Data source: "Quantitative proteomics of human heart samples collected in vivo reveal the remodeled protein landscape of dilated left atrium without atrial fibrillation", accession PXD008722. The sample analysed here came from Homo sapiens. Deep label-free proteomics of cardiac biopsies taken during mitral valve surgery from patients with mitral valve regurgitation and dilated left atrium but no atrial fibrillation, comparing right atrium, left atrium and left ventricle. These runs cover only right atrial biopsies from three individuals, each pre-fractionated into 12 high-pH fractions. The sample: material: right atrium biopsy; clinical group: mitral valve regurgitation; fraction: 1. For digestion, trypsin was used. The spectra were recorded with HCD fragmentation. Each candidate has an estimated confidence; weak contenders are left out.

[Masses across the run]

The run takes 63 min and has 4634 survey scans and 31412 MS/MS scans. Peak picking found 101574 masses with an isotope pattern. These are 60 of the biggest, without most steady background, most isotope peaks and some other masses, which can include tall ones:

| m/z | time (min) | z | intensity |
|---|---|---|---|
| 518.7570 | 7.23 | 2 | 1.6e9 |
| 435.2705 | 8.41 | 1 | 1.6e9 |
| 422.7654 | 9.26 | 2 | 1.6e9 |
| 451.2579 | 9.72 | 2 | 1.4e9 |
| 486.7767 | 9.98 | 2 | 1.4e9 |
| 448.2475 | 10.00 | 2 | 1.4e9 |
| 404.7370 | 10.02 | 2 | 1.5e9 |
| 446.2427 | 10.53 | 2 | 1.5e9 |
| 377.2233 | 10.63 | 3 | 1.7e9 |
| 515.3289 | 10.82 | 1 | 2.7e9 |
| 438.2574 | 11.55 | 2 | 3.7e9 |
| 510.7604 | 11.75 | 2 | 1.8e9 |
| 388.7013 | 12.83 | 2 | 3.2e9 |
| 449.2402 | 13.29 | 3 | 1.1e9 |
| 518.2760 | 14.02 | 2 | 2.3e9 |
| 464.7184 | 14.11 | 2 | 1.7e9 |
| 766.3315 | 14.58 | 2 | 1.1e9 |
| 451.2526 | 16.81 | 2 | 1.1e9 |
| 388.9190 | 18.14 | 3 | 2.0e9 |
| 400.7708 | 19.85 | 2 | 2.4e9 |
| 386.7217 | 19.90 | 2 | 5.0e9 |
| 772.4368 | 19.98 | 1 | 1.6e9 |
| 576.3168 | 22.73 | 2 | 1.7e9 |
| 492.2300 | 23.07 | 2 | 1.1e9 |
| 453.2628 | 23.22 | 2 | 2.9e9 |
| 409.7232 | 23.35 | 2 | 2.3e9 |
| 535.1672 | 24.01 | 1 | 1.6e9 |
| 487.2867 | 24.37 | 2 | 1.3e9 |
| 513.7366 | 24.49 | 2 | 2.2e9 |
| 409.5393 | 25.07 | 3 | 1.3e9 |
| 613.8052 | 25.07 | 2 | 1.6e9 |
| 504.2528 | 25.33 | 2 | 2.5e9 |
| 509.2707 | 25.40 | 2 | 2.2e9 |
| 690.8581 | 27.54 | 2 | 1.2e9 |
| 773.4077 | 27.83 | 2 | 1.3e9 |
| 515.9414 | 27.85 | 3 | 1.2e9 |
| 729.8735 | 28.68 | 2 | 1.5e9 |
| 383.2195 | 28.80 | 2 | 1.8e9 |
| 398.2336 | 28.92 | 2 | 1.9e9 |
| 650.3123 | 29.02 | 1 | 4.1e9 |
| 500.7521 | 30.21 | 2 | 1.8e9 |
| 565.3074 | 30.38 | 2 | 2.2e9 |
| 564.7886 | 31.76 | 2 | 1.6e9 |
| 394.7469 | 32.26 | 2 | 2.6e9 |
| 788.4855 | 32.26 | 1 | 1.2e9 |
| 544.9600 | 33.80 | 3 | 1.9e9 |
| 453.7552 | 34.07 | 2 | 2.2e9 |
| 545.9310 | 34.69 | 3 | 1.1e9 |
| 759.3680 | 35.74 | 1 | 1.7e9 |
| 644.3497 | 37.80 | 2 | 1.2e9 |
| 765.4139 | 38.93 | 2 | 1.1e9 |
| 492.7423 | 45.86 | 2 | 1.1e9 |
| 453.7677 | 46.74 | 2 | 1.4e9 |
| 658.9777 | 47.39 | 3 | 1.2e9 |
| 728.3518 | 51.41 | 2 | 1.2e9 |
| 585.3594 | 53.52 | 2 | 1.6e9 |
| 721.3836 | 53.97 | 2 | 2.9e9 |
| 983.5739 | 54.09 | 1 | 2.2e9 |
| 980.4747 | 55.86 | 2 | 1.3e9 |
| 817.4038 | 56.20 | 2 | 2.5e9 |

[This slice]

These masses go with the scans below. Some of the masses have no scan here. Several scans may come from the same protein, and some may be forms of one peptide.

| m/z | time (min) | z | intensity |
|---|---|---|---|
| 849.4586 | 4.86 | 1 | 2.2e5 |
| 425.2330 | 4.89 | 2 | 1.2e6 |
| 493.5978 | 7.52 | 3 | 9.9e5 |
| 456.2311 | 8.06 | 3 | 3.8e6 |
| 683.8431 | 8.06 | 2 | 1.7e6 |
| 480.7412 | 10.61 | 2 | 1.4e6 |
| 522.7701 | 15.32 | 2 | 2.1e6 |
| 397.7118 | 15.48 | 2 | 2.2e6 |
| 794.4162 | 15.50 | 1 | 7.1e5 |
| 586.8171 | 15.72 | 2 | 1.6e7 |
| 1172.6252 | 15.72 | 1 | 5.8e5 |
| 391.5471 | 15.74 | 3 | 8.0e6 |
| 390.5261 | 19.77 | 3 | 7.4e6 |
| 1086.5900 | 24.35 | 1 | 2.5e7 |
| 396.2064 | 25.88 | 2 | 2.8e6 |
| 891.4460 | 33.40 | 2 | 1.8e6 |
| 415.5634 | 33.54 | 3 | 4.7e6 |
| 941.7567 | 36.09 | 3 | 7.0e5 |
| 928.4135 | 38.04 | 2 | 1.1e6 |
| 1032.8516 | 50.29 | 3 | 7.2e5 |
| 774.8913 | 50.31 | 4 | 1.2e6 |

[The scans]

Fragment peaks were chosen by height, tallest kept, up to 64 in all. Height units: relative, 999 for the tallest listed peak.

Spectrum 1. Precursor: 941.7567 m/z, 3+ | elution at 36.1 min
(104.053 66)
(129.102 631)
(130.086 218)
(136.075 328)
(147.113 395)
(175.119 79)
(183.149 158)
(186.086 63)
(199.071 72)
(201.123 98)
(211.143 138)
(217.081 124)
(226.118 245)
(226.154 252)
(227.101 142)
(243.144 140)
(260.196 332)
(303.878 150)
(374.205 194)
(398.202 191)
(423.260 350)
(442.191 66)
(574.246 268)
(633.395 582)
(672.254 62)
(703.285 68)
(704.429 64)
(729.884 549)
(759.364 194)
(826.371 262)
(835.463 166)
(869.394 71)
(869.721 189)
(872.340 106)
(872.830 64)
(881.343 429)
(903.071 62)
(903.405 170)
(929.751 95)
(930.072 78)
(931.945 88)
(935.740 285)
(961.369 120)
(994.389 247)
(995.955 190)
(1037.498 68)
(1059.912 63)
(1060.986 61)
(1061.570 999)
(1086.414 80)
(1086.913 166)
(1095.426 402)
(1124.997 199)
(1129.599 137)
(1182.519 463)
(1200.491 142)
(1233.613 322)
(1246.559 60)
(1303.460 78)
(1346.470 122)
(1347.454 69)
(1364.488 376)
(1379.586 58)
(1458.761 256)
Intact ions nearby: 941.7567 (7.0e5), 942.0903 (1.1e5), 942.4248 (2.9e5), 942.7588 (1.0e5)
Match: DTNKDEEEC(cam)NEPKGDPEMAPIYLK selected as M+1
Certainty: 99%
Competing matches: none
Interpreted peaks:
104.053 → Imm-M
129.102 → y1-H2O
130.086 → y1-NH3
136.075 → Imm-Y
147.113 → y1
183.149 → int. PI-CO
199.071 → b2-H2O
211.143 → int. PI
217.081 → b2
226.154 → int. PK
227.101 → int. EP
243.144 → int. NK
260.196 → y2
374.205 → int. PIY
398.202 → int. PKGD
423.260 → y3
442.191 → b4-NH3
574.246 → b5
633.395 → y5
703.285 → b6
704.429 → y6
729.884 → y13^2
835.463 → y7
869.394 → y22^3
869.721 → y22^3 13C
872.340 → b15-H2O^2
872.830 → b15-NH3^2
881.343 → b15^2
903.071 → y23^3
903.405 → y23^3 13C
935.740 → prec-NH3^3
961.369 → b8
994.389 → b17^2
995.955 → y17^2
1059.912 → b18^2
1061.570 → y9
1086.414 → b19-H2O^2
1086.913 → b19-NH3^2
1095.426 → b19^2
1124.997 → y19^2
1182.519 → y20^2
1200.491 → b21^2
1233.613 → y11
1246.559 → y21^2
1346.470 → b11-H2O
1347.454 → b11-NH3
1364.488 → b11
1458.761 → y13

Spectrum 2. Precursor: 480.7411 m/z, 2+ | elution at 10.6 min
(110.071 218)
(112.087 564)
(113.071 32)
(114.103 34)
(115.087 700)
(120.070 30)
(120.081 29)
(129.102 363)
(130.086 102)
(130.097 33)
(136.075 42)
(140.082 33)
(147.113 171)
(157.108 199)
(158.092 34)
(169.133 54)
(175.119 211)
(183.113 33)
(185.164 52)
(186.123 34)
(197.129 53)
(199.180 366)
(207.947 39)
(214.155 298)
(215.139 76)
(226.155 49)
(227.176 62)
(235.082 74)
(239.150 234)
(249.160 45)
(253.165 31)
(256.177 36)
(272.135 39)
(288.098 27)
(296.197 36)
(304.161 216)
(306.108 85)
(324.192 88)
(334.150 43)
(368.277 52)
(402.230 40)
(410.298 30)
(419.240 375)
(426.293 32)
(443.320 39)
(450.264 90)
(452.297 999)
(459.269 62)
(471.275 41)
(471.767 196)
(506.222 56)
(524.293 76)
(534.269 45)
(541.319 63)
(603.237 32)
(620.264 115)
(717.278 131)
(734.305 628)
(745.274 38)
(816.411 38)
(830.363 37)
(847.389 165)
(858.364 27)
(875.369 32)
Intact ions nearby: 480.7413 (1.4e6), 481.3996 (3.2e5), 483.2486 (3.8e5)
Match: LLNNSDER
Certainty: 99%
Competing matches: none
Interpreted peaks:
112.087 → Imm-R-NH3
157.108 → y1-H2O
158.092 → y1-NH3
175.119 → y1
199.180 → a2
227.176 → b2
304.161 → y2
324.192 → b3-NH3
506.222 → y4
603.237 → y5-NH3
620.264 → y5
717.278 → y6-NH3
734.305 → y6
830.363 → y7-NH3
847.389 → y7

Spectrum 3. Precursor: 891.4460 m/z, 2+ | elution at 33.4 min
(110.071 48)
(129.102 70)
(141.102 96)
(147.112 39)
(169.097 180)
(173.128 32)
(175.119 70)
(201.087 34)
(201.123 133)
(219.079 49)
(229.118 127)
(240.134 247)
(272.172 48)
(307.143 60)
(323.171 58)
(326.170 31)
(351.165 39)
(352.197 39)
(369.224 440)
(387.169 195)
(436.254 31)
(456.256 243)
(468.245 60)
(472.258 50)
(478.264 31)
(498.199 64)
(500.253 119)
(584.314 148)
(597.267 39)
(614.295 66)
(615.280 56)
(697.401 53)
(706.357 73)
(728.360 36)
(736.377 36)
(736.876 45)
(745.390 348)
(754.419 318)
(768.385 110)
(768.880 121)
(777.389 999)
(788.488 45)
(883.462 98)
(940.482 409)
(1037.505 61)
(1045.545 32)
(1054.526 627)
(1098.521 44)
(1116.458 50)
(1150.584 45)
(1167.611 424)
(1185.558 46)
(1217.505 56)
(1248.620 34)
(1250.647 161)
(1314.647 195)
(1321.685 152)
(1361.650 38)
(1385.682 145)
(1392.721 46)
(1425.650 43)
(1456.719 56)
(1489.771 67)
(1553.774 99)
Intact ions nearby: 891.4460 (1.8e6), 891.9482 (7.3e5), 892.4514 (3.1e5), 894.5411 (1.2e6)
Match: VEPAAM(ox)LNGEGLQSPPR
Certainty: 99%
Competing matches: none
Interpreted peaks:
141.102 → int. PA-CO
169.097 → int. PA
175.119 → y1
201.123 → a2
219.079 → int. AM(ox)
229.118 → b2
240.134 → int. PAA
272.172 → y2
326.170 → b3
352.197 → y3-NH3
369.224 → y3
387.169 → int. PAAM(ox)
456.256 → y4
468.245 → b5
500.253 → int. PAAM(ox)L
584.314 → y5
597.267 → b6-H2O
614.295 → int. PAAM(ox)LN
615.280 → b6
697.401 → y6
728.360 → b7
745.390 → y15-CH4SO^2
754.419 → y7
768.385 → y15-H2O^2
768.880 → y15-NH3^2
777.389 → y15^2
883.462 → y8
940.482 → y9
1037.505 → y10-NH3
1054.526 → y10
1150.584 → y11-NH3
1167.611 → y11
1250.647 → y12-CH4SO
1314.647 → y12
1321.685 → y13-CH4SO
1385.682 → y13
1392.721 → y14-CH4SO
1456.719 → y14
1489.771 → y15-CH4SO
1553.774 → y15

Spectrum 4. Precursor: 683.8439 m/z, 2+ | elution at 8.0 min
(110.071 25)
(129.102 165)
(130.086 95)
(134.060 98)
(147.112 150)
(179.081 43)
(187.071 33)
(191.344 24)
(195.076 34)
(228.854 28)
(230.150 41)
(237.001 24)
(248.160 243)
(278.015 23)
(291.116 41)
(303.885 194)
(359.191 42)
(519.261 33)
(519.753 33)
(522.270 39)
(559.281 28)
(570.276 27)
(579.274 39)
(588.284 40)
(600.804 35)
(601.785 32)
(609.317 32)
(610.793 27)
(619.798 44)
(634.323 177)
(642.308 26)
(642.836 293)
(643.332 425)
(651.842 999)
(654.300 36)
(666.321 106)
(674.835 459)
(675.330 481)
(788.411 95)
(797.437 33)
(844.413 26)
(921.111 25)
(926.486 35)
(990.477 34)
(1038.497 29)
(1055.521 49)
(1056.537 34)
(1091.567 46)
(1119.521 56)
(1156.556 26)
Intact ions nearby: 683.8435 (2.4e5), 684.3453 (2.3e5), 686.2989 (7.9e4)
Match: QM(ox)FRPGKEETK
Certainty: 99%
Competing matches: none
Interpreted peaks:
129.102 → y1-H2O
130.086 → y1-NH3
147.112 → y1
230.150 → y2-H2O
248.160 → y2
359.191 → y3-H2O
579.274 → b4
601.785 → b10-H2O^2
610.793 → b10^2
642.308 → int. PGKEET
651.842 → prec-CH4SO^2
674.835 → prec-H2O^2
675.330 → prec-NH3^2
788.411 → y7
797.437 → b7-CH4SO
844.413 → b7-NH3
926.486 → b8-CH4SO
990.477 → b8
1055.521 → b9-CH4SO
1091.567 → y9
1119.521 → b9

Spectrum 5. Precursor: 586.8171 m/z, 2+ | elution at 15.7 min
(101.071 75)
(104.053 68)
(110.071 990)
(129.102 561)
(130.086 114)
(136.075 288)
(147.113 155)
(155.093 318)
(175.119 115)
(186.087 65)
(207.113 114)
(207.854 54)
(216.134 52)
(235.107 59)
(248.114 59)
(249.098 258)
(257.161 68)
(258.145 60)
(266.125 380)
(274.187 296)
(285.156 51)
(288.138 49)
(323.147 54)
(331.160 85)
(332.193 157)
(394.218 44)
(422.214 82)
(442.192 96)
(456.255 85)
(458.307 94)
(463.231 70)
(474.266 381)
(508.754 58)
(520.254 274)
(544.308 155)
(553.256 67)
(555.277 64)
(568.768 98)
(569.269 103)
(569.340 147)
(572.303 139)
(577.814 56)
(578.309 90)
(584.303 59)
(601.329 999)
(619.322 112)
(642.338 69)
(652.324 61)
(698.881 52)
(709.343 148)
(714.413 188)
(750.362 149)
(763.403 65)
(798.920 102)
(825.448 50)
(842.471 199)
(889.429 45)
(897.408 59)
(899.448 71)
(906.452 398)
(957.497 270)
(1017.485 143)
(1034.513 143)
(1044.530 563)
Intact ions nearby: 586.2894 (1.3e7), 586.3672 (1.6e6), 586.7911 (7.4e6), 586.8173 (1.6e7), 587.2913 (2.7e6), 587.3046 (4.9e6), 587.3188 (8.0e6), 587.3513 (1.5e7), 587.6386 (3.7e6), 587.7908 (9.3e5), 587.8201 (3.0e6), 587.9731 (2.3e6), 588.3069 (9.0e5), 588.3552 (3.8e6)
Match: KSN(deam)QIPTEVR
Certainty: 99%
Competing matches: none
Interpreted peaks:
101.071 → Imm-Q
175.119 → y1
216.134 → b2
257.161 → y2-NH3
274.187 → y2
331.160 → b3
442.192 → b4-NH3
544.308 → a5
555.277 → b5-NH3
572.303 → b5
577.814 → prec-H2O^2
578.309 → prec-NH3^2
584.303 → y5-NH3
601.329 → y5
652.324 → b6-NH3
714.413 → y6
825.448 → y7-NH3
842.471 → y7
899.448 → b8
957.497 → y8
1044.530 → y9

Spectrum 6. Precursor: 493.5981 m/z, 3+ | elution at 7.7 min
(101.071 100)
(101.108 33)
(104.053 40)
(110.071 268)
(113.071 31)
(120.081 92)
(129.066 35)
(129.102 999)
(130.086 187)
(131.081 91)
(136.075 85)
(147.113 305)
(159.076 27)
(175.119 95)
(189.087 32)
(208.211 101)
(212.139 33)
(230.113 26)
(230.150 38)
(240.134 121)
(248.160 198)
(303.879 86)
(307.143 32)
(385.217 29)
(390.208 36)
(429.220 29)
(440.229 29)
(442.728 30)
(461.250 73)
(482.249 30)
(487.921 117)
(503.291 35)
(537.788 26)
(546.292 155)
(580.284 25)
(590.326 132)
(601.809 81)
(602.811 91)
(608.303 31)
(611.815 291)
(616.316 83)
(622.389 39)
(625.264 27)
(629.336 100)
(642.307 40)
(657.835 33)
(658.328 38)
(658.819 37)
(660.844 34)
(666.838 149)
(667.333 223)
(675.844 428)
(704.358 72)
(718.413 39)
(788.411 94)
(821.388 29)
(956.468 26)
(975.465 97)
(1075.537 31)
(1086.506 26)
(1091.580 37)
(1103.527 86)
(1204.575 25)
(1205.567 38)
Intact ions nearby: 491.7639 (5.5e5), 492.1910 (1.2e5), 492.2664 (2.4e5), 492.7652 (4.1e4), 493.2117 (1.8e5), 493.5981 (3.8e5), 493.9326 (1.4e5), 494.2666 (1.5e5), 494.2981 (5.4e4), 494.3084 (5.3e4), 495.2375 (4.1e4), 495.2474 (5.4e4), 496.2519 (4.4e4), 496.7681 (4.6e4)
Against scan 4, the neutral mass is about 112.10 Da heavier. Recurring here: scan 4's y1, y2 and y9. Moved by the same mass, divided by the ion's charge: that scan's b10^2 to 666.838 (b11^2 here).
Match: KQMFRPGKEETK
Certainty: 99%
Competing matches: none
Interpreted peaks:
101.071 → Imm-Q
101.108 → a1
104.053 → Imm-M
120.081 → b2-H2O^2
129.102 → y1-H2O
130.086 → y1-NH3
147.113 → y1
230.150 → y2-H2O
240.134 → b2-NH3
248.160 → y2
487.921 → prec-NH3^3
537.788 → y9-NH3^2
546.292 → y9^2
602.811 → y10-H2O^2
611.815 → y10^2
616.316 → b10^2
642.307 → int. PGKEET
657.835 → b11-H2O^2
658.328 → b11-NH3^2
666.838 → b11^2
667.333 → y11-NH3^2
675.844 → y11^2
1091.580 → y9

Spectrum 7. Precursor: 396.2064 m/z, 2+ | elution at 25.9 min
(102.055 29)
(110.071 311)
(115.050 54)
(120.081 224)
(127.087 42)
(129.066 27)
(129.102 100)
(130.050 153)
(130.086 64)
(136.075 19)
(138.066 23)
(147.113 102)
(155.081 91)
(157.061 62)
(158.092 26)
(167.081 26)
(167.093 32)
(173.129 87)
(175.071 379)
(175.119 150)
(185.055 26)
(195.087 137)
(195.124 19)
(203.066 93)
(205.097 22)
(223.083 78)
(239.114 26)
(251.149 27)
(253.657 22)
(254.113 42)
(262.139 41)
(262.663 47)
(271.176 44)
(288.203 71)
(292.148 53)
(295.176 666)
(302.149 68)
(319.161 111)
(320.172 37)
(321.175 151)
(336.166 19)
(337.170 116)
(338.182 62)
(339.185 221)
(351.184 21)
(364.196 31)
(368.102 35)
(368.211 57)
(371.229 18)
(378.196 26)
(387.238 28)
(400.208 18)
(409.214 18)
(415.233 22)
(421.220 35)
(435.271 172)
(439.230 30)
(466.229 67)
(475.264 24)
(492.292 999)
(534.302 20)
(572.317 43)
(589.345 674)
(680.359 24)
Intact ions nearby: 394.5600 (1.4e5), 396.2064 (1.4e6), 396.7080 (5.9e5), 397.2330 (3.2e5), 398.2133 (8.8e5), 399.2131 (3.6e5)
Match: DSPGFLR
Certainty: 90%
Competing matches: none
Interpreted peaks:
120.081 → Imm-F
127.087 → int. PG-CO
155.081 → int. PG
158.092 → y1-NH3
175.071 → a2
175.119 → y1
185.055 → b2-H2O
203.066 → b2
205.097 → int. GF
271.176 → y2-NH3
288.203 → y2
295.176 → y5^2
302.149 → int. PGF
415.233 → int. PGFL
435.271 → y3
475.264 → y4-NH3
492.292 → y4
572.317 → y5-NH3
589.345 → y5

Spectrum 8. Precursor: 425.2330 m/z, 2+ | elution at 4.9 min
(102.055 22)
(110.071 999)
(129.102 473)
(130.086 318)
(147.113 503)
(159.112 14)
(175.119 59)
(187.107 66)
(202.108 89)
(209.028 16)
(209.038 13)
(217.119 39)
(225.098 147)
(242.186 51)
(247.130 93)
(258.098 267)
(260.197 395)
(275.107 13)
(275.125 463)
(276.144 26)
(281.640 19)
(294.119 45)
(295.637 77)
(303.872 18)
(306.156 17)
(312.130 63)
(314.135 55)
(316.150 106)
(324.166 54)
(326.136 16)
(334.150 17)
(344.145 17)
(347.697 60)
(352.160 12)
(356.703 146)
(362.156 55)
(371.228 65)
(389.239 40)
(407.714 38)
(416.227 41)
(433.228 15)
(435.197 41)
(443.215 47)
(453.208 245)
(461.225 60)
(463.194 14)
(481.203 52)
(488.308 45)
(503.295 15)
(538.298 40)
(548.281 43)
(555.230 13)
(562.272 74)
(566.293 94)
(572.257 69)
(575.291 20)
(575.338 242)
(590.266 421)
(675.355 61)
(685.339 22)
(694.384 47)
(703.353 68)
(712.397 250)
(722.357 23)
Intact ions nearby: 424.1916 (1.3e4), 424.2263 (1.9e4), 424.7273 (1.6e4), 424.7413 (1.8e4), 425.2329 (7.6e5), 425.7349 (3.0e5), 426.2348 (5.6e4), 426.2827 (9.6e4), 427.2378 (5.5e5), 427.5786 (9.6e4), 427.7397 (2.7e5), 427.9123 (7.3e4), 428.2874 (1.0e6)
Match: HHSVEIK
Certainty: 99%
Competing matches: none
Interpreted peaks:
102.055 → Imm-E
110.071 → Imm-H
129.102 → y1-H2O
130.086 → y1-NH3
147.113 → y1
159.112 → int. SV-CO
187.107 → int. SV
225.098 → int. HS
242.186 → y2-H2O
247.130 → a2
260.197 → y2
275.125 → b2
295.637 → b5^2
306.156 → int. HSV-H2O
316.150 → int. SVE
324.166 → int. HSV
344.145 → b3-H2O
347.697 → y6-H2O^2
356.703 → y6^2
362.156 → b3
371.228 → y3-H2O
389.239 → y3
416.227 → prec-H2O^2
433.228 → a4
443.215 → b4-H2O
453.208 → int. HSVE
461.225 → b4
488.308 → y4
562.272 → a5
572.257 → b5-H2O
575.338 → y5
590.266 → b5
675.355 → a6
685.339 → b6-H2O
694.384 → y6-H2O
703.353 → b6
712.397 → y6

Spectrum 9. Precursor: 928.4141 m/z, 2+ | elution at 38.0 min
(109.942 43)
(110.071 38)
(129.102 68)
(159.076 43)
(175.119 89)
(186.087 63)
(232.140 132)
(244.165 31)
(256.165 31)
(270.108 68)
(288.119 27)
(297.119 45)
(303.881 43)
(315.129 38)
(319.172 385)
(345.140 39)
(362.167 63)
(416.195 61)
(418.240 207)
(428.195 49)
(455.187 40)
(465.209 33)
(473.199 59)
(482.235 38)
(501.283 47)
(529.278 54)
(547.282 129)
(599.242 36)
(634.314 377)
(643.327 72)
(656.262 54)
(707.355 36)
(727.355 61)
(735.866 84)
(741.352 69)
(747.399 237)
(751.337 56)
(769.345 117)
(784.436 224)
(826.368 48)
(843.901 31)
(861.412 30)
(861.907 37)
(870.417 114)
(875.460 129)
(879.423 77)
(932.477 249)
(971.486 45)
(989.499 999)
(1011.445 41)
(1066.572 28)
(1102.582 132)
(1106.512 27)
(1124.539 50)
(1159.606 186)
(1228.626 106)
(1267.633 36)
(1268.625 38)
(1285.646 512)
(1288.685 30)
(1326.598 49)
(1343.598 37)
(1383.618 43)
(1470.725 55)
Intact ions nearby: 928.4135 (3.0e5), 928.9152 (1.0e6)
Match: ASEGQGS(ph)GLGGQLSEVSGR
Certainty: 99%
Competing matches: none
Interpreted peaks:
159.076 → b2
175.119 → y1
186.087 → int. GQ
232.140 → y2
270.108 → b3-H2O
288.119 → b3
297.119 → int. EGQ-H2O
315.129 → int. EGQ
319.172 → y3
345.140 → b4
418.240 → y4
455.187 → b5-H2O
473.199 → b5
547.282 → y5
599.242 → b7-H3PO4
634.314 → y6
643.327 → y14-H3PO4^2
656.262 → b8-H3PO4
707.355 → y15-H3PO4^2
735.866 → y16-H3PO4^2
747.399 → y7
769.345 → b9-H3PO4
826.368 → b10-H3PO4
843.901 → y18-H3PO4^2
875.460 → y8
879.423 → prec-H3PO4^2
932.477 → y9
971.486 → y10-H2O
989.499 → y10
1011.445 → b12-H3PO4
1102.582 → y11
1124.539 → b13-H3PO4
1159.606 → y12
1228.626 → y13-H3PO4
1285.646 → y14-H3PO4
1326.598 → y13
1383.618 → y14
1470.725 → y16-H3PO4

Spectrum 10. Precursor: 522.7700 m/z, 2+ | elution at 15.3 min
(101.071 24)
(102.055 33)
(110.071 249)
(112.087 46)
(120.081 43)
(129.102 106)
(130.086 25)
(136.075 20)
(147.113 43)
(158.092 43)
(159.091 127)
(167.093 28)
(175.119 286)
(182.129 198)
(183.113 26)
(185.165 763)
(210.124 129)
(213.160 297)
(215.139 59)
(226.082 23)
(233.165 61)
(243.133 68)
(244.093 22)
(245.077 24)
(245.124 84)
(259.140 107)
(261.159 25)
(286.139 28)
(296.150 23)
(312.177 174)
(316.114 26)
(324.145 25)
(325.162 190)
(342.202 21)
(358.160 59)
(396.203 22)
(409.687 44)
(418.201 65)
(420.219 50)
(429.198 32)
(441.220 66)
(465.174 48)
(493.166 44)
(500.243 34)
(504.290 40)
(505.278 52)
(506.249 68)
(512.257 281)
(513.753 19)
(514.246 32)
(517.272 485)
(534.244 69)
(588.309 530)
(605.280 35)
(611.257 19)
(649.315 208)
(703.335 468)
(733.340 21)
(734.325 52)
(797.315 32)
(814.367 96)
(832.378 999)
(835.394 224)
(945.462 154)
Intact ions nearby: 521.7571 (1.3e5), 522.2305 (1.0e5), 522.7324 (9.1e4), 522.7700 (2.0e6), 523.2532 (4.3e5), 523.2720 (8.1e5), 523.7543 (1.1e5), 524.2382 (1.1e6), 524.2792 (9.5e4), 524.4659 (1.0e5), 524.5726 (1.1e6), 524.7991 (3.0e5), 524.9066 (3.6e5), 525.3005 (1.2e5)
Match: VLEDAPSGTR
Certainty: 99%
Competing matches: none
Interpreted peaks:
102.055 → Imm-E
112.087 → Imm-R-NH3
158.092 → y1-NH3
175.119 → y1
185.165 → a2
213.160 → b2
215.139 → int. LE-CO
243.133 → int. LE
245.077 → int. ED
259.140 → y5^2
316.114 → int. EDA
342.202 → b3
358.160 → int. LED
420.219 → y4
429.198 → int. LEDA
500.243 → y5-NH3
517.272 → y5
588.309 → y6
703.335 → y7
814.367 → y8-H2O
832.378 → y8
945.462 → y9

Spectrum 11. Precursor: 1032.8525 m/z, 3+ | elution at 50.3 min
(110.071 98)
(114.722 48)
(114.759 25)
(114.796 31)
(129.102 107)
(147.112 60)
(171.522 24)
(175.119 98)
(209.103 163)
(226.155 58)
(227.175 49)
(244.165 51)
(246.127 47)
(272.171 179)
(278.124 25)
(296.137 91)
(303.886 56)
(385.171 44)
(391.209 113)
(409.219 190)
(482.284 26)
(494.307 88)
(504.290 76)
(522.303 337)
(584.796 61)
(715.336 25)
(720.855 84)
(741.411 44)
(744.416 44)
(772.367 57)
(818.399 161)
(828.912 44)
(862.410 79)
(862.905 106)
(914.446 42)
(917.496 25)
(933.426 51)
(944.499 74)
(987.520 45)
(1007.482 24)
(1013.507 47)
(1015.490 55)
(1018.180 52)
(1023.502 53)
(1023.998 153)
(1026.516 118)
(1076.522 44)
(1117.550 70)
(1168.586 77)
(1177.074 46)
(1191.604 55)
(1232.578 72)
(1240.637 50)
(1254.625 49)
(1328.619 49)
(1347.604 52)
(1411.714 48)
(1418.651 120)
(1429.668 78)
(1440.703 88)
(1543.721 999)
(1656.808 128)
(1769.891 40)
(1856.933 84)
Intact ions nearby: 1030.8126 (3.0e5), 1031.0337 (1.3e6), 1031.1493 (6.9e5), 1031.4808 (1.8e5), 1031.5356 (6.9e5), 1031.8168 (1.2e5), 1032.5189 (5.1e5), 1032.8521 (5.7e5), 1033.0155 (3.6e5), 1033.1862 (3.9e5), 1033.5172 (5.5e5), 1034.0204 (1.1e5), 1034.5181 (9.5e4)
Match: C(cam)LTLTPRPATEAELLTC(cam)HSAEYVGHLR selected as M+1
Certainty: 90%
Competing matches: none
Interpreted peaks:
110.071 → Imm-H
175.119 → y1
246.127 → a2
278.124 → int. HSA-H2O
296.137 → int. HSA
482.284 → y4
584.796 → y10^2
715.336 → y12^2
720.855 → b13^2
744.416 → y6
944.499 → y8
1013.507 → y9-H2O
1026.516 → prec-H2O^3
1076.522 → b19^2
1168.586 → y10
1240.637 → b11
1328.619 → y11
1411.714 → y25^2
1429.668 → y12
1440.703 → b13

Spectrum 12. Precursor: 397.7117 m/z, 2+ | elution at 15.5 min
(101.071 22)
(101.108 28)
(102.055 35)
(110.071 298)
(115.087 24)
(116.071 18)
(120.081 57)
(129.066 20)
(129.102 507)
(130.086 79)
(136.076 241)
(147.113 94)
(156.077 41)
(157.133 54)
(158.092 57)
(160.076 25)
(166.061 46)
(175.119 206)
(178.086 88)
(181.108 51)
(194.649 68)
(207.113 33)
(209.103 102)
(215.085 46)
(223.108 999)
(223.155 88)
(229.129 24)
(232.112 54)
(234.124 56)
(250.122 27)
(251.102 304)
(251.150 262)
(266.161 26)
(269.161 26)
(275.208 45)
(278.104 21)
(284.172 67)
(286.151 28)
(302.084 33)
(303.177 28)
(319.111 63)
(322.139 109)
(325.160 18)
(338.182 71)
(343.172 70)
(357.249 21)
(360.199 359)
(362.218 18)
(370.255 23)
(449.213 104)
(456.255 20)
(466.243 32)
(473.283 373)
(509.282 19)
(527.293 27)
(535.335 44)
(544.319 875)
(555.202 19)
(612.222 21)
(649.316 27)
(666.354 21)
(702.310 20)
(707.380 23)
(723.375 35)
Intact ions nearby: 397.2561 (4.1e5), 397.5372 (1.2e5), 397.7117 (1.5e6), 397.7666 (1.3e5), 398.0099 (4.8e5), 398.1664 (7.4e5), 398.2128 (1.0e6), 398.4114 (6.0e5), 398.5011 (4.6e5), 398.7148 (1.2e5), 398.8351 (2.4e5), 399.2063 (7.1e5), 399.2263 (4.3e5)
Match: SYALGGAR
Certainty: 99%
Competing matches: none
Interpreted peaks:
101.071 → int. GA-CO
129.066 → int. GA
136.076 → Imm-Y
158.092 → y1-NH3
175.119 → y1
223.108 → a2
229.129 → y2-NH3
251.102 → b2
286.151 → y3-NH3
303.177 → y3
322.139 → b3
343.172 → y4-NH3
360.199 → y4
456.255 → y5-NH3
473.283 → y5
527.293 → y6-NH3
544.319 → y6
707.380 → y7

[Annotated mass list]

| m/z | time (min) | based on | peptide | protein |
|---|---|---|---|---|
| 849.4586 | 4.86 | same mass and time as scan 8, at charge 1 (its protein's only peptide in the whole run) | HHSVEIK | SAFB2 (rests on one peptide) |
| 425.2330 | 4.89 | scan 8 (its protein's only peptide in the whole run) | HHSVEIK | SAFB2 (rests on one peptide) |
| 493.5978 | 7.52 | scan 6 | KQMFRPGKEETK | SYNPO2L |
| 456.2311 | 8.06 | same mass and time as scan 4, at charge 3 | QM(ox)FRPGKEETK | SYNPO2L |
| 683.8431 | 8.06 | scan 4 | QM(ox)FRPGKEETK | SYNPO2L |
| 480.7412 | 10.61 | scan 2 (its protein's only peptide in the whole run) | LLNNSDER | ARID4B (rests on one peptide) |
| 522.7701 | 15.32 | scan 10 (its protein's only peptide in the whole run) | VLEDAPSGTR | PCDHGC3 (rests on one peptide) |
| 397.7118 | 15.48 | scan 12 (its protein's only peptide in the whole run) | SYALGGAR | ZSCAN18 (rests on one peptide) |
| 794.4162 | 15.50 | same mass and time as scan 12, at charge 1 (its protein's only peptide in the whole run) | SYALGGAR | ZSCAN18 (rests on one peptide) |
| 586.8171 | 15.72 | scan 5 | KSN(deam)QIPTEVR | FUNDC2 |
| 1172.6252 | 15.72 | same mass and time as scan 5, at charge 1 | KSN(deam)QIPTEVR | FUNDC2 |
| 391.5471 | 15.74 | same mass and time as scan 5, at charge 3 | KSN(deam)QIPTEVR | FUNDC2 |
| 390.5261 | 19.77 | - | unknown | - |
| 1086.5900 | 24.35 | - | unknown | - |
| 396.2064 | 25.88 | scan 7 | DSPGFLR | HECTD1 |
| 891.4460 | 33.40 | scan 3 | VEPAAM(ox)LNGEGLQSPPR | SYNPO2L |
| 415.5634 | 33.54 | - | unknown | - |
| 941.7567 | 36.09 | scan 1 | DTNKDEEEC(cam)NEPKGDPEMAPIYLK selected as M+1 | HECTD1 |
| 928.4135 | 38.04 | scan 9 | ASEGQGS(ph)GLGGQLSEVSGR | SYNPO2L |
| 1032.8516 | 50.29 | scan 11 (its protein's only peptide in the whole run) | C(cam)LTLTPRPATEAELLTC(cam)HSAEYVGHLR selected as M+1 | HDAC6 (rests on one peptide) |
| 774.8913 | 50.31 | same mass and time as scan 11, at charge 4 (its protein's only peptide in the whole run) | C(cam)LTLTPRPATEAELLTC(cam)HSAEYVGHLR selected as M+1 | HDAC6 (rests on one peptide) |

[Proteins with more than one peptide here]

- Scans 1 and 7: 2 peptides of E3 ubiquitin-protein ligase HECTD1 (HECTD1, Q9ULT8). These scans cover residues 499-522 and 2516-2522 of its 2610 residues.
- Scans 3, 4, 6 and 9: 4 peptides of Synaptopodin 2-like protein (SYNPO2L, Q9H987). These scans cover residues 368-386, 408-424 and 634-645 of its 977 residues.